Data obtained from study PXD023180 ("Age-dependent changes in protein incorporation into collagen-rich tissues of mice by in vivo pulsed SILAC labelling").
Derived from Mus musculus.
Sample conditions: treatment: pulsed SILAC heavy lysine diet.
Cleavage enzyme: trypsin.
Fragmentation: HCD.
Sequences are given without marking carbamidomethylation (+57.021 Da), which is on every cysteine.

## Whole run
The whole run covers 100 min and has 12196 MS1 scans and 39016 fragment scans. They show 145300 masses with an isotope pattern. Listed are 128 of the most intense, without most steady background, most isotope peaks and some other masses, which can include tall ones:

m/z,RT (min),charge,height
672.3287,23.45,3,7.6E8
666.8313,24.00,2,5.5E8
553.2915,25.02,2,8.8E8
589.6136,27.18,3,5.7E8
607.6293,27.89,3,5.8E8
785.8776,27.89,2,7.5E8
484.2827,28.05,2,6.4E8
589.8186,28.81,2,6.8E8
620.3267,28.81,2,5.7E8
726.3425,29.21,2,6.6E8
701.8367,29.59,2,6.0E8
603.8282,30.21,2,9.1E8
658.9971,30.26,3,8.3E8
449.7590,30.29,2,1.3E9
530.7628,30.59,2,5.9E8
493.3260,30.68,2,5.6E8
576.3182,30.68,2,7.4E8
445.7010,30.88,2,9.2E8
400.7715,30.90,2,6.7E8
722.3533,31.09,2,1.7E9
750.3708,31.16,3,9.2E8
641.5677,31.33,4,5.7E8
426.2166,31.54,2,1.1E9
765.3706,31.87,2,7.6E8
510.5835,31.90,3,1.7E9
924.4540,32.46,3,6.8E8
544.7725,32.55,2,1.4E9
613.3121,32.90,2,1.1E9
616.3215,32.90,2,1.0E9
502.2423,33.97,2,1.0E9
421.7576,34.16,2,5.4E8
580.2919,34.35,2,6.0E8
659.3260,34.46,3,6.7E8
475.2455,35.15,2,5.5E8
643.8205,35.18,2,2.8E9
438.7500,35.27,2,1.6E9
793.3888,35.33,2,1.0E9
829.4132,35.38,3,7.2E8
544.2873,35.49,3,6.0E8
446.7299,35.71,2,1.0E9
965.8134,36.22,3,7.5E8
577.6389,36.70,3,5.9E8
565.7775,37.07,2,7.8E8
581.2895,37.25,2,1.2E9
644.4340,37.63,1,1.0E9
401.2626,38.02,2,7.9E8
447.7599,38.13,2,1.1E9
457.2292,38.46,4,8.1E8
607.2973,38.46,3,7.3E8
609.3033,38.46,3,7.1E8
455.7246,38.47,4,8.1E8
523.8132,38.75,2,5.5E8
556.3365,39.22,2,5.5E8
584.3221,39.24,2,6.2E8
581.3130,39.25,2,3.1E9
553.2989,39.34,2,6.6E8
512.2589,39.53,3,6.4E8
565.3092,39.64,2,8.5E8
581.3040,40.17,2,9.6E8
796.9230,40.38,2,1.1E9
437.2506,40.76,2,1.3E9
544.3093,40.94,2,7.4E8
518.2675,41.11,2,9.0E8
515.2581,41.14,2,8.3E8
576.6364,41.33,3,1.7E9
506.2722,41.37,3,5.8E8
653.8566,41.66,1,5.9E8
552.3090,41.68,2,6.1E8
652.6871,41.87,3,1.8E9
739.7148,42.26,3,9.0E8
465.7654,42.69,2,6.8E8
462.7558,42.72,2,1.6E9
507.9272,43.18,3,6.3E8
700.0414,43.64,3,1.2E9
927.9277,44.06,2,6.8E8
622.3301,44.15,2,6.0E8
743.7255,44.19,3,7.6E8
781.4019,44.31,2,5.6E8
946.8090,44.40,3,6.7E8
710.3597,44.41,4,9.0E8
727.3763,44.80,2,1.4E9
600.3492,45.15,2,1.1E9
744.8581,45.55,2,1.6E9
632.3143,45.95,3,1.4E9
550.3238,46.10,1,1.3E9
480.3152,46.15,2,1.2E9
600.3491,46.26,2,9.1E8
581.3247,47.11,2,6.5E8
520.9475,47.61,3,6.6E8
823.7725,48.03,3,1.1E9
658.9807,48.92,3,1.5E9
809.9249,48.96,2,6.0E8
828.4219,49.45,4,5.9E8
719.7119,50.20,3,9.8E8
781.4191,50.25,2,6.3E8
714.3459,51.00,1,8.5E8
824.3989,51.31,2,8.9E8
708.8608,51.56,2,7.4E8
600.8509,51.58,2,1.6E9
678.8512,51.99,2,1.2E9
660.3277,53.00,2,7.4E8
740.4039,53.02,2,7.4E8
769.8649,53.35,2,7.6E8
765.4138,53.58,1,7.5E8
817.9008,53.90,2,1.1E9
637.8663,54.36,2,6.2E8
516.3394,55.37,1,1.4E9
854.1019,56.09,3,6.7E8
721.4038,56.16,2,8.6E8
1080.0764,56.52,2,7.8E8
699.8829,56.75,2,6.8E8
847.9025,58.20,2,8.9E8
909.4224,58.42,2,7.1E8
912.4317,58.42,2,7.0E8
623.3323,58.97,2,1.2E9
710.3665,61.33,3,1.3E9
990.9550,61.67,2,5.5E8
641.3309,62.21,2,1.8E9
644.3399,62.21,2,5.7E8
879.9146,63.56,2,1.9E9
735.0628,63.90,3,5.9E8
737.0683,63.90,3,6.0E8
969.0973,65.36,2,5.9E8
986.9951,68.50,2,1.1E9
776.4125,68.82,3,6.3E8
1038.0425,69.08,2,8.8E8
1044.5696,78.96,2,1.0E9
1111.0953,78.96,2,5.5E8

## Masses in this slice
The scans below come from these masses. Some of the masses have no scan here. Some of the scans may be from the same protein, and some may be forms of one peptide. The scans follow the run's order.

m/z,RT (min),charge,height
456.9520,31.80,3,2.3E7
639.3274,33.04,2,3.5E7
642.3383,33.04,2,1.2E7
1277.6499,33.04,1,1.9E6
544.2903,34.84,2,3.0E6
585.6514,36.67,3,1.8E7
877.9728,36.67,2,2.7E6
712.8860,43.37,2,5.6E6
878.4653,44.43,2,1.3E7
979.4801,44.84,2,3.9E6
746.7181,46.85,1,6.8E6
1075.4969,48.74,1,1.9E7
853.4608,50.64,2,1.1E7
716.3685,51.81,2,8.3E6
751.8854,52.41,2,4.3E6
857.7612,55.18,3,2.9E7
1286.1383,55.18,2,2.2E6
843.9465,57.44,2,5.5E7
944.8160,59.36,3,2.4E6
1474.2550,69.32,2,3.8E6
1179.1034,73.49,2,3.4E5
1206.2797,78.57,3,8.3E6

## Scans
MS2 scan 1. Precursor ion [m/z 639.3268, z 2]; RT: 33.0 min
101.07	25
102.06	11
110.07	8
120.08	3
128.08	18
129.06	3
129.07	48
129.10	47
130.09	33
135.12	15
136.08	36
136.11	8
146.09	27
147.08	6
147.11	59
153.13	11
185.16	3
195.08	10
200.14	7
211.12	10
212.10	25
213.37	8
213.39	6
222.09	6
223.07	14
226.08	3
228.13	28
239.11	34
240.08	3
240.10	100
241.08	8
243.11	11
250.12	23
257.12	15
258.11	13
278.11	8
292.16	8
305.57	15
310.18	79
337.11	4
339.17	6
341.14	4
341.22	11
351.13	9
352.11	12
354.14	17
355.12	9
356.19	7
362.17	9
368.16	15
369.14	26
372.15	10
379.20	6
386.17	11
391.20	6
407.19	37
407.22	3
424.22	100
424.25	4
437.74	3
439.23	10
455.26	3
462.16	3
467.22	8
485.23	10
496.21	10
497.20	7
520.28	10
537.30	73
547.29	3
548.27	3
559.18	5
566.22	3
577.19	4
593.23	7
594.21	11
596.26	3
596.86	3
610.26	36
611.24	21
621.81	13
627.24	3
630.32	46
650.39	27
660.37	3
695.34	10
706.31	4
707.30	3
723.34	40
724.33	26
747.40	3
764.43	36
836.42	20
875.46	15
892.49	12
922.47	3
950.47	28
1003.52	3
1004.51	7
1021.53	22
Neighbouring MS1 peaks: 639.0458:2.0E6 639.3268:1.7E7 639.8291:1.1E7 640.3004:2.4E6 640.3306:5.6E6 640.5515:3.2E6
Candidates:
- QQEQNIINYK | 99%
Protein: Alpha-actinin-3 (Actn3, O88990)
Ion assignments: a1+ = 101.07, imm. E = 102.06, y1-H2O+ = 129.10, y1-NH3+ = 130.09, imm. Y = 136.08, y1+ = 147.11, int. NI-CO = 200.14, int. NI = 228.13, b2-H2O+ = 239.11, b2-NH3+ = 240.10, int. QN = 243.11, int. NY-CO = 250.12, b2+ = 257.12, int. QE = 258.11, int. NY = 278.11, y2-H2O+ = 292.16, y2+ = 310.18, int. NII = 341.22, int. EQN-H2O = 354.14, int. QNI = 356.19, b3-H2O+ = 368.16, b3-NH3+ = 369.14, int. EQN = 372.15, b3+ = 386.17, int. INY = 391.20, y3-NH3+ = 407.19, y3+ = 424.22, int. NIIN = 455.26, int. EQNI = 485.23, b4-H2O+ = 496.21, b4-NH3+ = 497.20, y4-NH3+ = 520.28, y4+ = 537.30, b5-H2O+ = 610.26, b5-NH3+ = 611.24, p-H2O++ = 630.32, y5+ = 650.39, b6-H2O+ = 723.34, b6-NH3+ = 724.33, y6-NH3+ = 747.40, y6+ = 764.43, b7-H2O+ = 836.42, y7-NH3+ = 875.46, y7+ = 892.49, b8-H2O+ = 950.47, y8-H2O+ = 1003.52, y8-NH3+ = 1004.51, y8+ = 1021.53

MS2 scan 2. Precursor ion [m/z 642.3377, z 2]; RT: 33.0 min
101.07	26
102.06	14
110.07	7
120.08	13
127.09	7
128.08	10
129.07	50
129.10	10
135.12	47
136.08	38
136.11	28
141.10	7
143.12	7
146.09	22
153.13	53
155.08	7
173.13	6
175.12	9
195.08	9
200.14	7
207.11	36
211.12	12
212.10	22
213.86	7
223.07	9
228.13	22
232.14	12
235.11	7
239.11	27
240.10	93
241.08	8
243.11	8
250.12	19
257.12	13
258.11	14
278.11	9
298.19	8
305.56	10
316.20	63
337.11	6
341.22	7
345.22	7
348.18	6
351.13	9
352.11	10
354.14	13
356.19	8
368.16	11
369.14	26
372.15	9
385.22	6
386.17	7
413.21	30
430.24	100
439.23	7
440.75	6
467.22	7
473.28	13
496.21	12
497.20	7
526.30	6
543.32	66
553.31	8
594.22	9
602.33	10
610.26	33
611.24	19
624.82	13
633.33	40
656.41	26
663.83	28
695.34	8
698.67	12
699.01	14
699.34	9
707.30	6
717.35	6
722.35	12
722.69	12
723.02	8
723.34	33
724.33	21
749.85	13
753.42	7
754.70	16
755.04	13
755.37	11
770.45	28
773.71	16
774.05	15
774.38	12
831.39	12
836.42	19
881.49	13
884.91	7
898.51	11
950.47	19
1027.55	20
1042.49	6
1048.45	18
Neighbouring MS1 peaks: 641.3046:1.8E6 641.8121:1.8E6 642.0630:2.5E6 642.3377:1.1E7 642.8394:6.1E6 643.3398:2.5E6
Relative to scan 1, this peptide measures about 6.02 Da heavier. Recurring here: scan 1's b2+ and b3+. Shifted by that mass: scan 1's y1+ to 153.13, y2+ to 316.20, y3+ to 430.24, y4+ to 543.32, y5+ to 656.41.
Candidates:
- QQEQNIINYK(+6) | 99%
Protein: Alpha-actinin-3 (Actn3, O88990)
Ion assignments: a1+ = 101.07, imm. E = 102.06, y1-H2O+ = 135.12, imm. Y = 136.08, y1-NH3+ = 136.11, y1+ = 153.13, int. NI-CO = 200.14, int. NI = 228.13, b2-H2O+ = 239.11, b2-NH3+ = 240.10, int. QN = 243.11, int. NY-CO = 250.12, b2+ = 257.12, int. QE = 258.11, int. NY = 278.11, y2-H2O+ = 298.19, y2+ = 316.20, int. NII = 341.22, int. EQN-H2O = 354.14, int. QNI = 356.19, b3-H2O+ = 368.16, b3-NH3+ = 369.14, int. EQN = 372.15, b3+ = 386.17, y3-NH3+ = 413.21, y3+ = 430.24, b4-H2O+ = 496.21, b4-NH3+ = 497.20, y4-NH3+ = 526.30, y4+ = 543.32, b5-H2O+ = 610.26, b5-NH3+ = 611.24, p-H2O++ = 633.33, y5+ = 656.41, b6-H2O+ = 723.34, b6-NH3+ = 724.33, y6-NH3+ = 753.42, y6+ = 770.45, b7-H2O+ = 836.42, y7-NH3+ = 881.49, y7+ = 898.51, b8-H2O+ = 950.47, y8+ = 1027.55

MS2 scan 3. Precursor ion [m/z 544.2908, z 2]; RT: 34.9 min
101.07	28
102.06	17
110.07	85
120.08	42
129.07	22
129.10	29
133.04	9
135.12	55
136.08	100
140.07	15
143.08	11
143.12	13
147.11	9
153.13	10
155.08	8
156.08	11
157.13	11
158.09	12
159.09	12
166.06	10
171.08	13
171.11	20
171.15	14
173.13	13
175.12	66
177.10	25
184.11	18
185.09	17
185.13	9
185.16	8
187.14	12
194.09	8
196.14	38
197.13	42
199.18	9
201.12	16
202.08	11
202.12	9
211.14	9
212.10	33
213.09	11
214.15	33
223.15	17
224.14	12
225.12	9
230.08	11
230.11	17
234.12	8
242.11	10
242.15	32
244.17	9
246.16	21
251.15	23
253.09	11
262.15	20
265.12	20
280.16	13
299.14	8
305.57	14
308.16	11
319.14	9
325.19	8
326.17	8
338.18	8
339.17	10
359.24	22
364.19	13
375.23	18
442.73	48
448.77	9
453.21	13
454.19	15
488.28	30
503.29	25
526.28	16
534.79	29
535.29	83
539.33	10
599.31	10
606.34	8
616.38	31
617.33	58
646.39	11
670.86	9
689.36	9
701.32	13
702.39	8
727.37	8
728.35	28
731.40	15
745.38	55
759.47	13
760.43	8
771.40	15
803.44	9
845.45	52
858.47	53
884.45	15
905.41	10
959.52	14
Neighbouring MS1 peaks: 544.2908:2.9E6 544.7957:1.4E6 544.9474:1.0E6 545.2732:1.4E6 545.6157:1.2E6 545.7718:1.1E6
Candidates:
- QTLQEELAR | 99%
Protein: Alpha-actinin-3 (Actn3, O88990)
Ion assignments: a1+ = 101.07, imm. E = 102.06, y1-NH3+ = 158.09, y1+ = 175.12, a2+ = 202.12, b2-H2O+ = 212.10, b2-NH3+ = 213.09, b2+ = 230.11, y2+ = 246.16, b3-H2O+ = 325.19, b3-NH3+ = 326.17, y3+ = 359.24, y6-H2O++ = 364.19, y4+ = 488.28, p-H2O++ = 535.29, y5-H2O+ = 599.31, y5+ = 617.33, y6-H2O+ = 727.37, y6-NH3+ = 728.35, y6+ = 745.38, y7+ = 858.47, y8+ = 959.52

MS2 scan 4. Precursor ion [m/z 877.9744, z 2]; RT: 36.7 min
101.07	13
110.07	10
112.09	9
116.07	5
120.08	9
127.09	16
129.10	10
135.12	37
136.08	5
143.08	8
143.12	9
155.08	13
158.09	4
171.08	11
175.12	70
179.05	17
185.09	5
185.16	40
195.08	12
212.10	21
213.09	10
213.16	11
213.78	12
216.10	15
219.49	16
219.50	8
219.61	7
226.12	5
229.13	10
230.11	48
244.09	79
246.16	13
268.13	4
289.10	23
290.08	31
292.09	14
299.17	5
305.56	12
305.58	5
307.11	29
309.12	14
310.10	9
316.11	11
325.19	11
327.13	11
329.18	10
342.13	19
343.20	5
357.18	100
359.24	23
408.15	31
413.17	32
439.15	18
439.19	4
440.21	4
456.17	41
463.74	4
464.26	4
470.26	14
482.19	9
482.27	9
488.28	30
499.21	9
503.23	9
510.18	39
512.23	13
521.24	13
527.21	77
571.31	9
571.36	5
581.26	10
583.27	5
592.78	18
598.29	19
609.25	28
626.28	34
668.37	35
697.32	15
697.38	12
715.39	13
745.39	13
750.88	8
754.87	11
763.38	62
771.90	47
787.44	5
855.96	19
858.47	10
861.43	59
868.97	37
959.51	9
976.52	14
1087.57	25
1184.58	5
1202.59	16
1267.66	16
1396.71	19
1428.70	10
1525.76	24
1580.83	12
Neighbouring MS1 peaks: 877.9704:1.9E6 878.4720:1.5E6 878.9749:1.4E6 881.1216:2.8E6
Relative to scan 3, the neutral mass is about 667.37 Da heavier. Recurring here: that scan's y1+, y2+, y3+, y4+, y6+, y7+ and y8+.
Candidates:
- LVPSRDQTLQEELAR | 99%
Protein: Alpha-actinin-3 (Actn3, O88990)
Ion assignments: imm. Q = 101.07, imm. R-NH3 = 112.09, y1-NH3+ = 158.09, y1+ = 175.12, a2+ = 185.16, b2+ = 213.16, y2-NH3+ = 229.13, y2+ = 246.16, int. QTL-H2O = 325.19, int. QTL = 343.20, y3+ = 359.24, y4+ = 488.28, b6+ = 668.37, y6+ = 745.39, y13-NH3++ = 763.38, y13++ = 771.90, y7+ = 858.47, p-H2O++ = 868.97, y8+ = 959.51, y9+ = 1087.57, y10+ = 1202.59, b11+ = 1267.66, b12+ = 1396.71, y12-NH3+ = 1428.70, y13-NH3+ = 1525.76, b14+ = 1580.83

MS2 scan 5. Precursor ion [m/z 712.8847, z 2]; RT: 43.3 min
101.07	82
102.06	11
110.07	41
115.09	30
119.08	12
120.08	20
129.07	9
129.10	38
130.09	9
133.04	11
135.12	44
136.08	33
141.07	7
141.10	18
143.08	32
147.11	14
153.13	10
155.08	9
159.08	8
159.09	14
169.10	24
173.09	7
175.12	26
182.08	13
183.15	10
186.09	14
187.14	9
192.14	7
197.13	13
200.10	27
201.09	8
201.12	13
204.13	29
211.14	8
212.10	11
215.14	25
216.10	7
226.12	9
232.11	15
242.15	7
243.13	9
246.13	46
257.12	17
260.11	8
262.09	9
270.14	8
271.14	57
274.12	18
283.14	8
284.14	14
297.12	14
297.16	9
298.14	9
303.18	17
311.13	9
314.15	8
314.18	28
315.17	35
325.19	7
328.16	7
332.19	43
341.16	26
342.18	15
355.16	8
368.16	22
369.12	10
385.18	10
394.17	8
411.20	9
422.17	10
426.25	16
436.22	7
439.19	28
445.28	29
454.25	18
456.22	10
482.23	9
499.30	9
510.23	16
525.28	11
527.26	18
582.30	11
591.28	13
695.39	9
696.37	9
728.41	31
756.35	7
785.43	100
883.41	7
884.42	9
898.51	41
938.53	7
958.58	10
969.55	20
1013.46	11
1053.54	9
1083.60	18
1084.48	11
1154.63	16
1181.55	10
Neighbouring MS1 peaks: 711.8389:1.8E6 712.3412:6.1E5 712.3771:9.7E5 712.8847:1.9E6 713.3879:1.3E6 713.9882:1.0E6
Candidates:
- AAQANAIGPWIQGK | 99%
Protein: Alpha-actinin-3 (Actn3, O88990)
Ion assignments: imm. Q = 101.07, a2+ = 115.09, y1-H2O+ = 129.10, y1-NH3+ = 130.09, b2+ = 143.08, y1+ = 147.11, imm. W = 159.09, y2+ = 204.13, int. AIG = 242.15, int. ANA = 257.12, b3+ = 271.14, y3-H2O+ = 314.18, y3-NH3+ = 315.17, y3+ = 332.19, int. GPW = 341.16, b4+ = 342.18, int. AQAN = 385.18, b5-NH3+ = 439.19, y4+ = 445.28, int. IGPW = 454.25, b5+ = 456.22, b6-NH3+ = 510.23, int. PWIQ = 525.28, b6+ = 527.26, int. PWIQG = 582.30, y6+ = 728.41, y7+ = 785.43, y8+ = 898.51, y9+ = 969.55, y10+ = 1083.60, y11+ = 1154.63

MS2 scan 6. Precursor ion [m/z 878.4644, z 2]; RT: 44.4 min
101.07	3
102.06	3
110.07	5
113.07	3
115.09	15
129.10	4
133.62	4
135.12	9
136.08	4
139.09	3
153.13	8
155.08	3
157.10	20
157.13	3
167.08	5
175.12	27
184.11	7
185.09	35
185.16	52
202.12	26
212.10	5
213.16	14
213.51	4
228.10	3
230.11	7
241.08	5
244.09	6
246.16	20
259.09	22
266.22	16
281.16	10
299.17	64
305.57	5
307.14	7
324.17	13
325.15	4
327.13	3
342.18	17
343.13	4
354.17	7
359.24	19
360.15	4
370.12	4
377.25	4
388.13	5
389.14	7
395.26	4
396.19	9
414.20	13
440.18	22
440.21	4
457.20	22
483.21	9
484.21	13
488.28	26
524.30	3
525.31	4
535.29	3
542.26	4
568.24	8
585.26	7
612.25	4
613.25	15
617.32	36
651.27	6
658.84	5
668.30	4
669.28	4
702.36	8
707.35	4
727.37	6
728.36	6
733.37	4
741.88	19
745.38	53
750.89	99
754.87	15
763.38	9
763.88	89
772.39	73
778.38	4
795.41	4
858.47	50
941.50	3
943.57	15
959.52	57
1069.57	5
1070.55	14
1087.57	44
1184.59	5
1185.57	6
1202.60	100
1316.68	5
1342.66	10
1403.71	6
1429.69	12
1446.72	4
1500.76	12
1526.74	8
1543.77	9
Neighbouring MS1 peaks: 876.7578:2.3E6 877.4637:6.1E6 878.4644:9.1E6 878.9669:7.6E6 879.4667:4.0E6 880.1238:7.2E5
Compared with scan 4, this peptide measures about 0.98 Da heavier. The peaks in common include that scan's y2+, y3+, y4+, y6+, y7+, y8+, y9+ and y10+. Moved by the same mass, divided by the ion's charge: scan 4's y13++ to 772.39.
Candidates:
- LVPSR(cit)DQTLQEELAR | 90%
Protein: Alpha-actinin-3 (Actn3, O88990)
Ion assignments: imm. Q = 101.07, imm. E = 102.06, int. PS-CO = 157.10, int. PS-H2O = 167.08, y1+ = 175.12, int. PS = 185.09, a2+ = 185.16, int. QT-CO = 202.12, int. QT-H2O = 212.10, b2+ = 213.16, int. QT = 230.11, int. EE-H2O = 241.08, int. DQ = 244.09, y2+ = 246.16, int. EE = 259.09, int. PSR(cit)-H2O = 324.17, int. PSR(cit) = 342.18, y3+ = 359.24, int. SR(cit)D = 360.15, int. PSR(cit)D = 457.20, y4+ = 488.28, y9-H2O++ = 535.29, int. PSR(cit)DQ = 585.26, y5+ = 617.32, y6-H2O+ = 727.37, y6-NH3+ = 728.36, y6+ = 745.38, y13-H2O++ = 763.38, y13-NH3++ = 763.88, y13++ = 772.39, y7+ = 858.47, y8-H2O+ = 941.50, y8+ = 959.52, y9-H2O+ = 1069.57, y9-NH3+ = 1070.55, y9+ = 1087.57, y10-H2O+ = 1184.59, y10-NH3+ = 1185.57, y10+ = 1202.60, y11-NH3+ = 1342.66, y12-NH3+ = 1429.69, y12+ = 1446.72, y13-NH3+ = 1526.74, y13+ = 1543.77

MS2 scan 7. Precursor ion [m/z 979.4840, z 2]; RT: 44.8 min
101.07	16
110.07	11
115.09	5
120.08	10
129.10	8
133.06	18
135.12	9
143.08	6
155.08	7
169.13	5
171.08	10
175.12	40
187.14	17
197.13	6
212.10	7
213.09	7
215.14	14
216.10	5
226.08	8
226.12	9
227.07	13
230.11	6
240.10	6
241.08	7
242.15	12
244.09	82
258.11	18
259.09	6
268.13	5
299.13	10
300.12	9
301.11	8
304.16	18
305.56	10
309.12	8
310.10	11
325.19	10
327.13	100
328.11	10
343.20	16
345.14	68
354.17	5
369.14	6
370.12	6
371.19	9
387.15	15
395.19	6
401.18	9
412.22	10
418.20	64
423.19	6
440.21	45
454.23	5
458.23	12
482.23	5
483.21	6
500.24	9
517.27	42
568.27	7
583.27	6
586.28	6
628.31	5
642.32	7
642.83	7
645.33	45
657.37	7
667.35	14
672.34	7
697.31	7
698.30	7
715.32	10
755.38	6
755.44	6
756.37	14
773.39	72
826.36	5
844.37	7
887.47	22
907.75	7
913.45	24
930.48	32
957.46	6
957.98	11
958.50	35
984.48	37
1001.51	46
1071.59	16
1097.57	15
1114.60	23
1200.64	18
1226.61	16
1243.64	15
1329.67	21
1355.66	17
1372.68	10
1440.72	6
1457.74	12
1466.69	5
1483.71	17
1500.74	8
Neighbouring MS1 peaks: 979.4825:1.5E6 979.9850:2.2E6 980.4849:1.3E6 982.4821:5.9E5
Candidates:
- DQTLQEELAR(cit)QQVNER | 90%
Protein: Alpha-actinin-3 (Actn3, O88990)
Ion assignments: imm. Q = 101.07, y1+ = 175.12, int. TL-CO = 187.14, int. TL-H2O = 197.13, int. QT-H2O = 212.10, int. TL = 215.14, a2+ = 216.10, b2-H2O+ = 226.08, b2-NH3+ = 227.07, int. QT = 230.11, int. QE-H2O = 240.10, int. EE-H2O = 241.08, int. LQ = 242.15, b2+ = 244.09, int. QE = 258.11, int. EE = 259.09, y2+ = 304.16, int. QTL-H2O = 325.19, b3-H2O+ = 327.13, b3-NH3+ = 328.11, int. QTL = 343.20, b3+ = 345.14, int. QEE-H2O = 369.14, int. LQE = 371.19, int. QEE = 387.15, y3-NH3+ = 401.18, y3+ = 418.20, b4-H2O+ = 440.21, b4+ = 458.23, int. LQEE = 500.24, y4+ = 517.27, b5-H2O+ = 568.27, b5+ = 586.28, y5-NH3+ = 628.31, y5+ = 645.33, b6-H2O+ = 697.31, b6-NH3+ = 698.30, b6+ = 715.32, y6-H2O+ = 755.38, y6-NH3+ = 756.37, y6+ = 773.39, b7-H2O+ = 826.36, b7+ = 844.37, y7-NH3+ = 913.45, y7+ = 930.48, y8-NH3+ = 984.48, y8+ = 1001.51, y9-NH3+ = 1097.57, y9+ = 1114.60, y10-NH3+ = 1226.61, y10+ = 1243.64, y11-NH3+ = 1355.66, y11+ = 1372.68, y12-NH3+ = 1483.71, y12+ = 1500.74

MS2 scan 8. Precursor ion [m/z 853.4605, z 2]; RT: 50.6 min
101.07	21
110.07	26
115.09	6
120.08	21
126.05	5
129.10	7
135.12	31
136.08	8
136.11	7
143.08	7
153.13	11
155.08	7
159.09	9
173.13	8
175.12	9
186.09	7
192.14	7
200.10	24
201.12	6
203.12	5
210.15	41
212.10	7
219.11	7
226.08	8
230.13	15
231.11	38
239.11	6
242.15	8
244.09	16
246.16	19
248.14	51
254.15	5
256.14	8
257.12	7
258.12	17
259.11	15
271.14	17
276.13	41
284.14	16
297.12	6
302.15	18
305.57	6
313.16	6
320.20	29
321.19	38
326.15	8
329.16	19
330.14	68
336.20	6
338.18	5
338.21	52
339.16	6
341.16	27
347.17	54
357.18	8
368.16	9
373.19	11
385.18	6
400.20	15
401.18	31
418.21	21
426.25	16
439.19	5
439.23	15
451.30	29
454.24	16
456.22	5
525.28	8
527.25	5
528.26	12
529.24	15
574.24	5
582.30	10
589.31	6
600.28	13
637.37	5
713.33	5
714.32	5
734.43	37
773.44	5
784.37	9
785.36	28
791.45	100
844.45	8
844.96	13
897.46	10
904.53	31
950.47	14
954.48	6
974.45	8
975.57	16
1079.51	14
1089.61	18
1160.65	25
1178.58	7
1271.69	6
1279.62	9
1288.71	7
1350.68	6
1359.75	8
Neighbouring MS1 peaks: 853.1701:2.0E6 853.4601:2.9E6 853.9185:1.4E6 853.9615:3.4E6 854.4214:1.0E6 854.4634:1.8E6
Candidates:
- QFAAQANAIGPWIQGK(+6) | 99%
Protein: Alpha-actinin-3 (Actn3, O88990)
Ion assignments: a1+ = 101.07, int. AA-CO = 115.09, imm. F = 120.08, y1-H2O+ = 135.12, y1-NH3+ = 136.11, int. AA = 143.08, y1+ = 153.13, int. GP = 155.08, imm. W = 159.09, int. AN = 186.09, y2-H2O+ = 192.14, int. AQ = 200.10, y2+ = 210.15, int. FA = 219.11, int. IQ = 242.15, a2+ = 248.14, int. PW-CO = 256.14, int. ANA = 257.12, b2-H2O+ = 258.12, b2-NH3+ = 259.11, int. AAQ = 271.14, b2+ = 276.13, int. PW = 284.14, y3-H2O+ = 320.20, y3-NH3+ = 321.19, b3-H2O+ = 329.16, b3-NH3+ = 330.14, y3+ = 338.21, int. GPW = 341.16, b3+ = 347.17, int. AQAN = 385.18, b4-H2O+ = 400.20, b4-NH3+ = 401.18, b4+ = 418.21, y4+ = 451.30, int. IGPW = 454.24, int. PWIQ = 525.28, b5-H2O+ = 528.26, b5-NH3+ = 529.24, int. PWIQG = 582.30, b6-NH3+ = 600.28, y5+ = 637.37, b7-H2O+ = 713.33, b7-NH3+ = 714.32, y6+ = 734.43, b8-H2O+ = 784.37, b8-NH3+ = 785.36, y7+ = 791.45, p-H2O++ = 844.45, p-H2O++ M+1 = 844.96, b9-H2O+ = 897.46, y8+ = 904.53, b10-H2O+ = 954.48, y9+ = 975.57, y10+ = 1089.61, y11+ = 1160.65, y12-NH3+ = 1271.69, y12+ = 1288.71, y13+ = 1359.75

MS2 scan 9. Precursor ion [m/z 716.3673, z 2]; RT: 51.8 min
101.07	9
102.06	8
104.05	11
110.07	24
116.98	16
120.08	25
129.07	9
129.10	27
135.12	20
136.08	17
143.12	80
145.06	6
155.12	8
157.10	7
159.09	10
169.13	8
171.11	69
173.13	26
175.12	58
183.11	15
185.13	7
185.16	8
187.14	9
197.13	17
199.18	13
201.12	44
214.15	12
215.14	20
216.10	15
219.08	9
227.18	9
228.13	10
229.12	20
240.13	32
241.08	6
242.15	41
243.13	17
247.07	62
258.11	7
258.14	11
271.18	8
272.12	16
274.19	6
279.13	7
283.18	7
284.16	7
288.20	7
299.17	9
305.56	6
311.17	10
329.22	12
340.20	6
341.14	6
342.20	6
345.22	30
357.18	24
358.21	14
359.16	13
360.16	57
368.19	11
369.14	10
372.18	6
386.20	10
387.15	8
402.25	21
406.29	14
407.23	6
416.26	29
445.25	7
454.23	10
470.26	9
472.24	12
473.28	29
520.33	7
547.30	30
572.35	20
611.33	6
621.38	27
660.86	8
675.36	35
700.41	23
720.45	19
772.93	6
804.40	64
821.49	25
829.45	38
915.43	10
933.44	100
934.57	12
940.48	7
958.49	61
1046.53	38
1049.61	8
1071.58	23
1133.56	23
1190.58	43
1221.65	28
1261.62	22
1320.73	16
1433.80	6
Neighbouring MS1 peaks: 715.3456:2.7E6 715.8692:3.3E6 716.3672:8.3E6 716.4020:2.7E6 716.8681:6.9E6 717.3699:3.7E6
Candidates:
- GLAGSLEEQMAGLR | 99%
Protein: Alpha-actinin-3 (Actn3, O88990)
Ion assignments: imm. Q = 101.07, imm. E = 102.06, imm. M = 104.05, a2+ = 143.12, b2+ = 171.11, y1+ = 175.12, a3+ = 214.15, int. AGS = 216.10, int. GSL-H2O = 240.13, b3+ = 242.15, int. GSL = 258.14, y2-NH3+ = 271.18, y2+ = 288.20, b4+ = 299.17, y3+ = 345.22, a5+ = 358.21, b5-H2O+ = 368.19, int. EEQ-H2O = 369.14, int. LEE = 372.18, b5+ = 386.20, int. EEQ = 387.15, y4+ = 416.26, y5+ = 547.30, y6+ = 675.36, y7+ = 804.40, y8-H2O+ = 915.43, y8+ = 933.44, y9+ = 1046.53, y10+ = 1133.56, y11+ = 1190.58, y12+ = 1261.62

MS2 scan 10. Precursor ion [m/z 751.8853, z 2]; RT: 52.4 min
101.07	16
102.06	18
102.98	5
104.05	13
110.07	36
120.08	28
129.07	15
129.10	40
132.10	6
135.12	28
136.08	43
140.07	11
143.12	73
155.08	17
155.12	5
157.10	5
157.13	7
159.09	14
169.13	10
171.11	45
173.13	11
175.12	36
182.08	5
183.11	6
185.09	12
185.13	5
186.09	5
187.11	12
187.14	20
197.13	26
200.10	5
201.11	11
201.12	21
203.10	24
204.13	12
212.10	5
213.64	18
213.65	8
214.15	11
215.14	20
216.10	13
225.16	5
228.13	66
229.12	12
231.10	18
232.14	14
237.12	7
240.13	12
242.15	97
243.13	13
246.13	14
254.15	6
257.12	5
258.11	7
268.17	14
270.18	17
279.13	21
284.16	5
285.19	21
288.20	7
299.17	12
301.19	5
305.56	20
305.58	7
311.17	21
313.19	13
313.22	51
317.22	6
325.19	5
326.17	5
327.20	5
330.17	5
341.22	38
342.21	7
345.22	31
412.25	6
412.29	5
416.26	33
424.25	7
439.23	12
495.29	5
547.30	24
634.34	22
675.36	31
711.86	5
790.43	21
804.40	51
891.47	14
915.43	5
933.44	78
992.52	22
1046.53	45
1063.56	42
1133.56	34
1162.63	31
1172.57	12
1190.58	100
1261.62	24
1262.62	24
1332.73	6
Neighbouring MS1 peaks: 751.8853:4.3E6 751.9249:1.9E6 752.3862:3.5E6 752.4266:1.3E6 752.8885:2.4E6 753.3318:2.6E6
Compared with scan 9, this peptide measures about 71.04 Da heavier. The peaks in common include that scan's y5+, y6+, y7+, y8+, y9+, y10+, y11+ and y12+. Moved by the same mass: that scan's b2+ to 242.15 (b3+ here), b3+ to 313.19 (b4+ here).
Candidates:
- AGLAGSLEEQMAGLR | 99%
Protein: Alpha-actinin-3 (Actn3, O88990)
Ion assignments: a2+ = 101.07, imm. E = 102.06, imm. M = 104.05, b2+ = 129.07, y1+ = 175.12, a3+ = 214.15, int. AGS = 216.10, b3+ = 242.15, a4+ = 285.19, y2+ = 288.20, int. GLAG = 299.17, b4+ = 313.19, int. SLE = 330.17, y3+ = 345.22, y4+ = 416.26, b6-H2O+ = 439.23, y5+ = 547.30, y6+ = 675.36, y7+ = 804.40, y8-H2O+ = 915.43, y8+ = 933.44, y9+ = 1046.53, y10+ = 1133.56, y11-H2O+ = 1172.57, y11+ = 1190.58, y12+ = 1261.62, y12+ M+1 = 1262.62

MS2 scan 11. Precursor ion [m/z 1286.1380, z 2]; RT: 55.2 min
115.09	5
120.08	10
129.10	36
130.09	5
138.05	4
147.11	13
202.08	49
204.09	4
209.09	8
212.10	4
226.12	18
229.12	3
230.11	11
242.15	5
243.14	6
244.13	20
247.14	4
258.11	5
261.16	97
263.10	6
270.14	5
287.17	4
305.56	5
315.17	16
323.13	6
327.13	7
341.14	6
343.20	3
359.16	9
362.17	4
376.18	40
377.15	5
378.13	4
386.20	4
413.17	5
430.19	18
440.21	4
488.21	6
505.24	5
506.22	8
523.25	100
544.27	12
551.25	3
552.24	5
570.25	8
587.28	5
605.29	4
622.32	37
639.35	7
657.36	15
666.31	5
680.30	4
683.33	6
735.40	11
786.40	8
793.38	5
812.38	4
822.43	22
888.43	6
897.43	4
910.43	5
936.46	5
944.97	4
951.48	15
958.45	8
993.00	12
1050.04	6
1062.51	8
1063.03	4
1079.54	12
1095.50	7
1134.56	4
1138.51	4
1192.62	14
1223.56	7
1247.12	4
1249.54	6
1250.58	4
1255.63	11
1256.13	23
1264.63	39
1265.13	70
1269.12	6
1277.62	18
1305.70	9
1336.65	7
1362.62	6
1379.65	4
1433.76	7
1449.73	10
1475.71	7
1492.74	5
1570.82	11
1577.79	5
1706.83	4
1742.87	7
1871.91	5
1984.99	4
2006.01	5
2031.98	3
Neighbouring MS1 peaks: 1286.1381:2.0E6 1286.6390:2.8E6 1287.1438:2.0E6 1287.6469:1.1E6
Candidates:
- SNIDR(cit)LEGDHQLLQESLVFDNK | 90%
Protein: Alpha-actinin-3 (Actn3, O88990)
Ion assignments: imm. F = 120.08, y1-H2O+ = 129.10, y1-NH3+ = 130.09, y1+ = 147.11, b2+ = 202.08, int. ID = 229.12, int. QE-CO = 230.11, int. QL = 242.15, y2-H2O+ = 243.14, y2-NH3+ = 244.13, int. VF = 247.14, int. QE = 258.11, y2+ = 261.16, int. FD = 263.10, a3+ = 287.17, b3+ = 315.17, y3-NH3+ = 359.16, int. VFD = 362.17, y3+ = 376.18, int. FDN = 377.15, int. IDR(cit) = 386.20, b4-NH3+ = 413.17, b4+ = 430.19, y4-H2O+ = 505.24, y4-NH3+ = 506.22, y4+ = 523.25, b5-NH3+ = 570.25, b5+ = 587.28, y5-NH3+ = 605.29, y5+ = 622.32, b6-NH3+ = 683.33, y6+ = 735.40, b7-NH3+ = 812.38, y7+ = 822.43, b16-NH3++ = 910.43, y16++ = 936.46, y8+ = 951.48, y17++ = 993.00, y9-NH3+ = 1062.51, y18-NH3++ = 1063.03, y9+ = 1079.54, b10+ = 1138.51, y10+ = 1192.62, b11-NH3+ = 1249.54, p-NH3++ = 1277.62, y11+ = 1305.70, b12-NH3+ = 1362.62, b12+ = 1379.65, y12+ = 1433.76, b13-NH3+ = 1475.71, b13+ = 1492.74, y13+ = 1570.82, y15+ = 1742.87, y16+ = 1871.91, y17+ = 1984.99, b18-NH3+ = 2031.98

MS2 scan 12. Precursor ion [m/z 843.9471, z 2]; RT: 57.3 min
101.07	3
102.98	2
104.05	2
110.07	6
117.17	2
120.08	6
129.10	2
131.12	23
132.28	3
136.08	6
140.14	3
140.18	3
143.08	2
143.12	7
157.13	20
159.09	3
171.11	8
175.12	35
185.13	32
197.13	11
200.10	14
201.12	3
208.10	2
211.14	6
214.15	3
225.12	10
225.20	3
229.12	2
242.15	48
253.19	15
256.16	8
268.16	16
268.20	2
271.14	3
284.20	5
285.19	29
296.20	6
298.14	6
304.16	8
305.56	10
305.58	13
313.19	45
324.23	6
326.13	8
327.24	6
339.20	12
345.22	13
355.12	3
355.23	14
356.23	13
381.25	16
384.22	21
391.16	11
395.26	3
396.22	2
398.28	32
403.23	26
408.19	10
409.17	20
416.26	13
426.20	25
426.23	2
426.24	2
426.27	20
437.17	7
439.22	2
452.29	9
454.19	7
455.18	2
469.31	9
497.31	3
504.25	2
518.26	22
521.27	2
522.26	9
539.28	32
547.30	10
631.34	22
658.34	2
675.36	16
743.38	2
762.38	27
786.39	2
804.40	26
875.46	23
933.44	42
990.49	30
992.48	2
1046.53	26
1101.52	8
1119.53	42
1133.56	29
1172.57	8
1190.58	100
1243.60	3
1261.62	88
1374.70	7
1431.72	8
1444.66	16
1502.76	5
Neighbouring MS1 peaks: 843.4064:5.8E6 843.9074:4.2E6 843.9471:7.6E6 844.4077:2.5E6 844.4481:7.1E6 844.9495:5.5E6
Compared with scan 10, this peptide measures about 184.12 Da heavier. Shared peaks include that scan's y5+, y6+, y7+, y8+, y9+, y10+, y11+ and y12+. Shifted by that mass: that scan's b2+ to 313.19 (b4+ here), b3+ to 426.27 (b5+ here), b4+ to 497.31 (b6+ here).
Candidates:
- LAAGLAGSLEEQMAGLR | 99%
Protein: Alpha-actinin-3 (Actn3, O88990)
Ion assignments: imm. Q = 101.07, imm. M = 104.05, int. AA = 143.08, int. GL-CO = 143.12, a2+ = 157.13, int. GL = 171.11, y1+ = 175.12, b2+ = 185.13, int. AAG = 200.10, int. SL = 201.12, int. AGL = 242.15, b3+ = 256.16, a4+ = 285.19, b4+ = 313.19, y3+ = 345.22, a5+ = 398.28, y4+ = 416.26, b5+ = 426.27, a6+ = 469.31, b6+ = 497.31, y5+ = 547.30, y6-NH3+ = 658.34, y6+ = 675.36, y7-H2O+ = 786.39, y7+ = 804.40, y8+ = 933.44, y9+ = 1046.53, y10+ = 1133.56, y11-H2O+ = 1172.57, y11+ = 1190.58, y12-H2O+ = 1243.60, y12+ = 1261.62, y13+ = 1374.70, y14+ = 1431.72, y15+ = 1502.76

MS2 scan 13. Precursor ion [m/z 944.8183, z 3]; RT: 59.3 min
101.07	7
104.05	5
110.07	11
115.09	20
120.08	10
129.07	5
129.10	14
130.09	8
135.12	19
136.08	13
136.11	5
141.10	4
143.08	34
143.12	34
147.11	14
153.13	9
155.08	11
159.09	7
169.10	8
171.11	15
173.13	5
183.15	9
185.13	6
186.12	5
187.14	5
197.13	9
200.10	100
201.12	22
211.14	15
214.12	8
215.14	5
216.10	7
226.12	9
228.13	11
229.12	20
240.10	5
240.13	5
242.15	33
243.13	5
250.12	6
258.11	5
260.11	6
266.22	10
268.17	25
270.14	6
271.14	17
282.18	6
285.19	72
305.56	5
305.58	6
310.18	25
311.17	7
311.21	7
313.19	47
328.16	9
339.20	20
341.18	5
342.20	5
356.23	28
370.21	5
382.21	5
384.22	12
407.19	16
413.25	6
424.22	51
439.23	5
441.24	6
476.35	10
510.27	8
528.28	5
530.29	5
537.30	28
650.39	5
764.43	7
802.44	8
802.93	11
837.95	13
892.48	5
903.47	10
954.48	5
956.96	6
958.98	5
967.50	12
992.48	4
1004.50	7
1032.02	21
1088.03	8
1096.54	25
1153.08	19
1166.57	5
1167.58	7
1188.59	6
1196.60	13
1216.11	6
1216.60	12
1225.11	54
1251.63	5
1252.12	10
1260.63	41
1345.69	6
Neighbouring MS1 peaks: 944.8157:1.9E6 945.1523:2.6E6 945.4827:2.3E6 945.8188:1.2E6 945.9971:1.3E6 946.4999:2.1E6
Compared with scan 1, the neutral mass is about 1554.79 Da heavier. The peaks in common include scan 1's y1+, y2+, y3+, y4+, y5+, y6+ and y7+.
Candidates:
- AAGLAGSLEEQMAGLRQQEQNIINYK | 99%
Protein: Alpha-actinin-3 (Actn3, O88990)
Ion assignments: imm. Q = 101.07, imm. M = 104.05, a2+ = 115.09, int. AG = 129.07, y1-H2O+ = 129.10, y1-NH3+ = 130.09, imm. Y = 136.08, b2+ = 143.08, int. GL-CO = 143.12, y1+ = 147.11, int. GL = 171.11, int. SL-CO = 173.13, int. LA = 185.13, b3+ = 200.10, int. SL = 201.12, int. LE-CO = 215.14, int. AGS = 216.10, int. NI = 228.13, int. EQ-H2O = 240.10, int. AGL = 242.15, int. LE = 243.13, int. EQ = 258.11, int. QM = 260.11, a4+ = 285.19, y2+ = 310.18, b4+ = 313.19, a5+ = 356.23, b5+ = 384.22, y3-NH3+ = 407.19, a6+ = 413.25, y3+ = 424.22, b6+ = 441.24, b7-H2O+ = 510.27, b7+ = 528.28, y4+ = 537.30, y5+ = 650.39, y6+ = 764.43, y13++ = 802.44, y14++ = 837.95, y7+ = 892.48, y15++ = 903.47, y16-NH3++ = 958.98, y16++ = 967.50, y8-NH3+ = 1004.50, y17++ = 1032.02, y18-NH3++ = 1088.03, y18++ = 1096.54, y19++ = 1153.08, y20++ = 1196.60, y21-H2O++ = 1216.11, y21-NH3++ = 1216.60, y21++ = 1225.11, y22-H2O++ = 1251.63, y22-NH3++ = 1252.12, y22++ = 1260.63, y24++ = 1345.69

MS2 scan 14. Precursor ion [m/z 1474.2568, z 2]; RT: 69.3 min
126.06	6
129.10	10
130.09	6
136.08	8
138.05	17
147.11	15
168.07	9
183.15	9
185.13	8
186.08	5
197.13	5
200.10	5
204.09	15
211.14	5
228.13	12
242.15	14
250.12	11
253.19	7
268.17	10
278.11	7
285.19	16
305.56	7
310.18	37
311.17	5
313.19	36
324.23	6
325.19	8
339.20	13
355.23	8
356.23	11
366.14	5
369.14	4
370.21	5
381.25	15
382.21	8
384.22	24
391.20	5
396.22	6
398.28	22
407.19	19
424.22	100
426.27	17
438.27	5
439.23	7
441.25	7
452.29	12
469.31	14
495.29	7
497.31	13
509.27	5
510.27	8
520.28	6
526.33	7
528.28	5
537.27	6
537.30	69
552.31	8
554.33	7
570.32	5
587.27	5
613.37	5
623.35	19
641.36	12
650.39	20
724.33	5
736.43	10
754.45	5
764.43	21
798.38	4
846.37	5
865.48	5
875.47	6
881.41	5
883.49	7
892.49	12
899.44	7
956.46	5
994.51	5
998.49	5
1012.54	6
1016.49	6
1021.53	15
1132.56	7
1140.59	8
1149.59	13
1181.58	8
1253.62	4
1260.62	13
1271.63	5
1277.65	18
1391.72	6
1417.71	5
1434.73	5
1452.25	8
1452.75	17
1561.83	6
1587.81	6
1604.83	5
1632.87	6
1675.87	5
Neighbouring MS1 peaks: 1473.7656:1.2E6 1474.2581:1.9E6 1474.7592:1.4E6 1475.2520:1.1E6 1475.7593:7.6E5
Candidates:
- LAAGLAGSLEEQMAGLRQ(deam)QEQNIINYK with an M+1 precursor | 60%
- LAAGLAGSLEEQMAGLRQQ(deam)EQNIINYK with an M+1 precursor | 30%
Protein: Alpha-actinin-3 (Actn3, O88990)
Ion assignments for the leading candidate: y1-H2O+ = 129.10, y1-NH3+ = 130.09, imm. Y = 136.08, y1+ = 147.11, b2+ = 185.13, int. AAG = 200.10, int. NI = 228.13, int. AGL = 242.15, int. NY-CO = 250.12, int. NY = 278.11, a4+ = 285.19, y2+ = 310.18, b4+ = 313.19, int. INY = 391.20, a5+ = 398.28, y3-NH3+ = 407.19, y3+ = 424.22, b5+ = 426.27, a6+ = 469.31, b6+ = 497.31, y4-NH3+ = 520.28, a7+ = 526.33, y4+ = 537.30, b7+ = 554.33, a8+ = 613.37, b8-H2O+ = 623.35, b8+ = 641.36, y5+ = 650.39, b9-H2O+ = 736.43, b9+ = 754.45, y6+ = 764.43, b10-H2O+ = 865.48, y7-NH3+ = 875.47, b10+ = 883.49, y7+ = 892.49, b11-H2O+ = 994.51, b11+ = 1012.54, y8+ = 1021.53, y9-NH3+ = 1132.56, b12+ = 1140.59, y9+ = 1149.59, b13-H2O+ = 1253.62, y10-H2O+ = 1260.62, b13+ = 1271.63, y11-NH3+ = 1417.71, y11+ = 1434.73, y13-NH3+ = 1587.81, y13+ = 1604.83, y14+ = 1675.87

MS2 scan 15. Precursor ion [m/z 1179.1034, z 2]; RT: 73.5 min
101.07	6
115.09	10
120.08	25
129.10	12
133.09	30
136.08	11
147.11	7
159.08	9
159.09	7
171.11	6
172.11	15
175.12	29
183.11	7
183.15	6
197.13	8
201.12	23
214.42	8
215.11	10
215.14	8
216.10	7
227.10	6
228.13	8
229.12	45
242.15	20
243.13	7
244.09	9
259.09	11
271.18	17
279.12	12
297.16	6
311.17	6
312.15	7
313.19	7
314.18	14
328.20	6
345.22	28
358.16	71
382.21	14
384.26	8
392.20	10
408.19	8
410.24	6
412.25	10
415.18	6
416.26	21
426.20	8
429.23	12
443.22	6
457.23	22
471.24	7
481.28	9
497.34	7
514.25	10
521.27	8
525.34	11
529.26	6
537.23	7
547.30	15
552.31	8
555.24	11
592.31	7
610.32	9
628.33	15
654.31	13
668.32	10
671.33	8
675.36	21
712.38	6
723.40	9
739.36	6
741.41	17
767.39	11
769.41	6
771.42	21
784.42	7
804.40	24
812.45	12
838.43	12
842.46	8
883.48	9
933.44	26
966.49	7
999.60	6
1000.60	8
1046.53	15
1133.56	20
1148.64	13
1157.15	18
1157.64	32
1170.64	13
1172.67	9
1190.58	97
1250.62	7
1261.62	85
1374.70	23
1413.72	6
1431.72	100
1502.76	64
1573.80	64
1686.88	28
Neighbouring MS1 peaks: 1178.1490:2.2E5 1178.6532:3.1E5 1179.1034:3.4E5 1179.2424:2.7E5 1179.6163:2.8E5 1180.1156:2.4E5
Relative to scan 12, this peptide measures about 670.31 Da heavier. The peaks in common include scan 12's y8+, y9+, y10+, y11+, y12+, y13+, y14+ and y15+.
Candidates:
- VEEVGR(cit)LAAGLAGSLEEQMAGLR | 90%
Protein: Alpha-actinin-3 (Actn3, O88990)
Ion assignments: imm. Q = 101.07, int. GL = 171.11, y1+ = 175.12, a2+ = 201.12, int. GR(cit) = 215.11, int. LE-CO = 215.14, int. AGS = 216.10, b2+ = 229.12, int. AGL = 242.15, int. LE = 243.13, int. EE = 259.09, y2-NH3+ = 271.18, int. LAAG = 313.19, int. VGR(cit) = 314.18, y3-NH3+ = 328.20, y3+ = 345.22, b3+ = 358.16, int. EEVG = 415.18, y4+ = 416.26, a4+ = 429.23, int. EVGR(cit) = 443.22, b4+ = 457.23, b5+ = 514.25, y5+ = 547.30, b6-NH3+ = 654.31, b6+ = 671.33, y6+ = 675.36, b7-NH3+ = 767.39, b7+ = 784.42, y7+ = 804.40, b8-NH3+ = 838.43, y8+ = 933.44, b10-NH3+ = 966.49, y9+ = 1046.53, y10+ = 1133.56, y11+ = 1190.58, y12+ = 1261.62, y13+ = 1374.70, y14-H2O+ = 1413.72, y14+ = 1431.72, y15+ = 1502.76, y16+ = 1573.80, y17+ = 1686.88

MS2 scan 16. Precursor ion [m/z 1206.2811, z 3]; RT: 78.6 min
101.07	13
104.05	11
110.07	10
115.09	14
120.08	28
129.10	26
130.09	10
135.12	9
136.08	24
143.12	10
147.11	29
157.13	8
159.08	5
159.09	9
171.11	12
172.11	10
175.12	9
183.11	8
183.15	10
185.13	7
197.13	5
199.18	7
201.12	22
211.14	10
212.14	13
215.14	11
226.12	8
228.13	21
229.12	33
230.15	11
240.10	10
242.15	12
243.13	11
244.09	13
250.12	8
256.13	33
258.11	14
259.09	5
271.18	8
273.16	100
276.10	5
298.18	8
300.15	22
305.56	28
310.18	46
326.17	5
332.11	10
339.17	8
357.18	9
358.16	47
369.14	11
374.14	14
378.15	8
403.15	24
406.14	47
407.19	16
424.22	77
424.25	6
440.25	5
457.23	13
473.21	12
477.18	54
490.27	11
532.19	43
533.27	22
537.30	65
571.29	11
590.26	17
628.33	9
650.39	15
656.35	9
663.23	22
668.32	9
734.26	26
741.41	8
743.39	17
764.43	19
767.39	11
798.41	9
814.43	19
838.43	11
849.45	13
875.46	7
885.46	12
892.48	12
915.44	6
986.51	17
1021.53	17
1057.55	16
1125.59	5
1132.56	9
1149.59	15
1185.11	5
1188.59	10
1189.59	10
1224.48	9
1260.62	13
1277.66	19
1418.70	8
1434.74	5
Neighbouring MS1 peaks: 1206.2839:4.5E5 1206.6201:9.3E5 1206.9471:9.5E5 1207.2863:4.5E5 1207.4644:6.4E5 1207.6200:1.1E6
Candidates:
- VEEVGRLAAGLAGSLEEQMAGLRQ(deam)QEQNIINYK with an M+1 precursor | 40%
- VEEVGRLAAGLAGSLEEQMAGLRQQ(deam)EQNIINYK with an M+1 precursor | 30%
- VEEVGRLAAGLAGSLEEQMAGLRQQEQNIINYK with an M+2 precursor | 15%
A deamidated peptide is hard to tell from a heavier isotope of the unmodified one.
Protein: Alpha-actinin-3 (Actn3, O88990)
Ion assignments for the leading candidate: imm. Q = 101.07, imm. M = 104.05, y1-H2O+ = 129.10, y1-NH3+ = 130.09, imm. Y = 136.08, y1+ = 147.11, a2+ = 201.12, b2+ = 229.12, int. AGL = 242.15, y2+ = 310.18, b3+ = 358.16, y3-NH3+ = 407.19, y3+ = 424.22, b4+ = 457.23, y4+ = 537.30, y5+ = 650.39, y6+ = 764.43, y14++ = 838.43, y7-NH3+ = 875.46, y7+ = 892.48, y8+ = 1021.53, y9-NH3+ = 1132.56, y9+ = 1149.59, y10-H2O+ = 1260.62, y11+ = 1434.74

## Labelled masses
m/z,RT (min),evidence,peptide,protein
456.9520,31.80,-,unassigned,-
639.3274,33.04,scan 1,QQEQNIINYK,Actn3
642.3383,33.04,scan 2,QQEQNIINYK(+6),Actn3
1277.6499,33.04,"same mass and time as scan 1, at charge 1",QQEQNIINYK,Actn3
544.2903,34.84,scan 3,QTLQEELAR,Actn3
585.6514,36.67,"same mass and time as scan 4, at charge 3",LVPSRDQTLQEELAR,Actn3
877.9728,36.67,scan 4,LVPSRDQTLQEELAR,Actn3
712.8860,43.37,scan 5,AAQANAIGPWIQGK,Actn3
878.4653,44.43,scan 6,LVPSR(cit)DQTLQEELAR,Actn3
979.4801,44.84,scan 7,DQTLQEELAR(cit)QQVNER,Actn3
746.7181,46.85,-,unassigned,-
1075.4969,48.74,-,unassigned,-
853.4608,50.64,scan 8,QFAAQANAIGPWIQGK(+6),Actn3
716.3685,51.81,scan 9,GLAGSLEEQMAGLR,Actn3
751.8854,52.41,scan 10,AGLAGSLEEQMAGLR,Actn3
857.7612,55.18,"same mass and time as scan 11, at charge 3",SNIDR(cit)LEGDHQLLQESLVFDNK,Actn3
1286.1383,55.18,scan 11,SNIDR(cit)LEGDHQLLQESLVFDNK,Actn3
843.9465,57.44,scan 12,LAAGLAGSLEEQMAGLR,Actn3
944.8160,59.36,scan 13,AAGLAGSLEEQMAGLRQQEQNIINYK,Actn3
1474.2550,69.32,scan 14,LAAGLAGSLEEQMAGLRQ(deam)QEQNIINYK with an M+1 precursor (uncertain),Actn3
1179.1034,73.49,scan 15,VEEVGR(cit)LAAGLAGSLEEQMAGLR,Actn3
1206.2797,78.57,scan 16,VEEVGRLAAGLAGSLEEQMAGLRQ(deam)QEQNIINYK with an M+1 precursor (uncertain),Actn3

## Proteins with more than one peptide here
- Scans 1, 2, 3, 4, 5, 6, 7, 8, 9, 10, 11, 12, 13, 14, 15 and 16: 14 peptides of Alpha-actinin-3 (Actn3, O88990). These scans cover residues 623-643 and 647-717 of its 900 residues.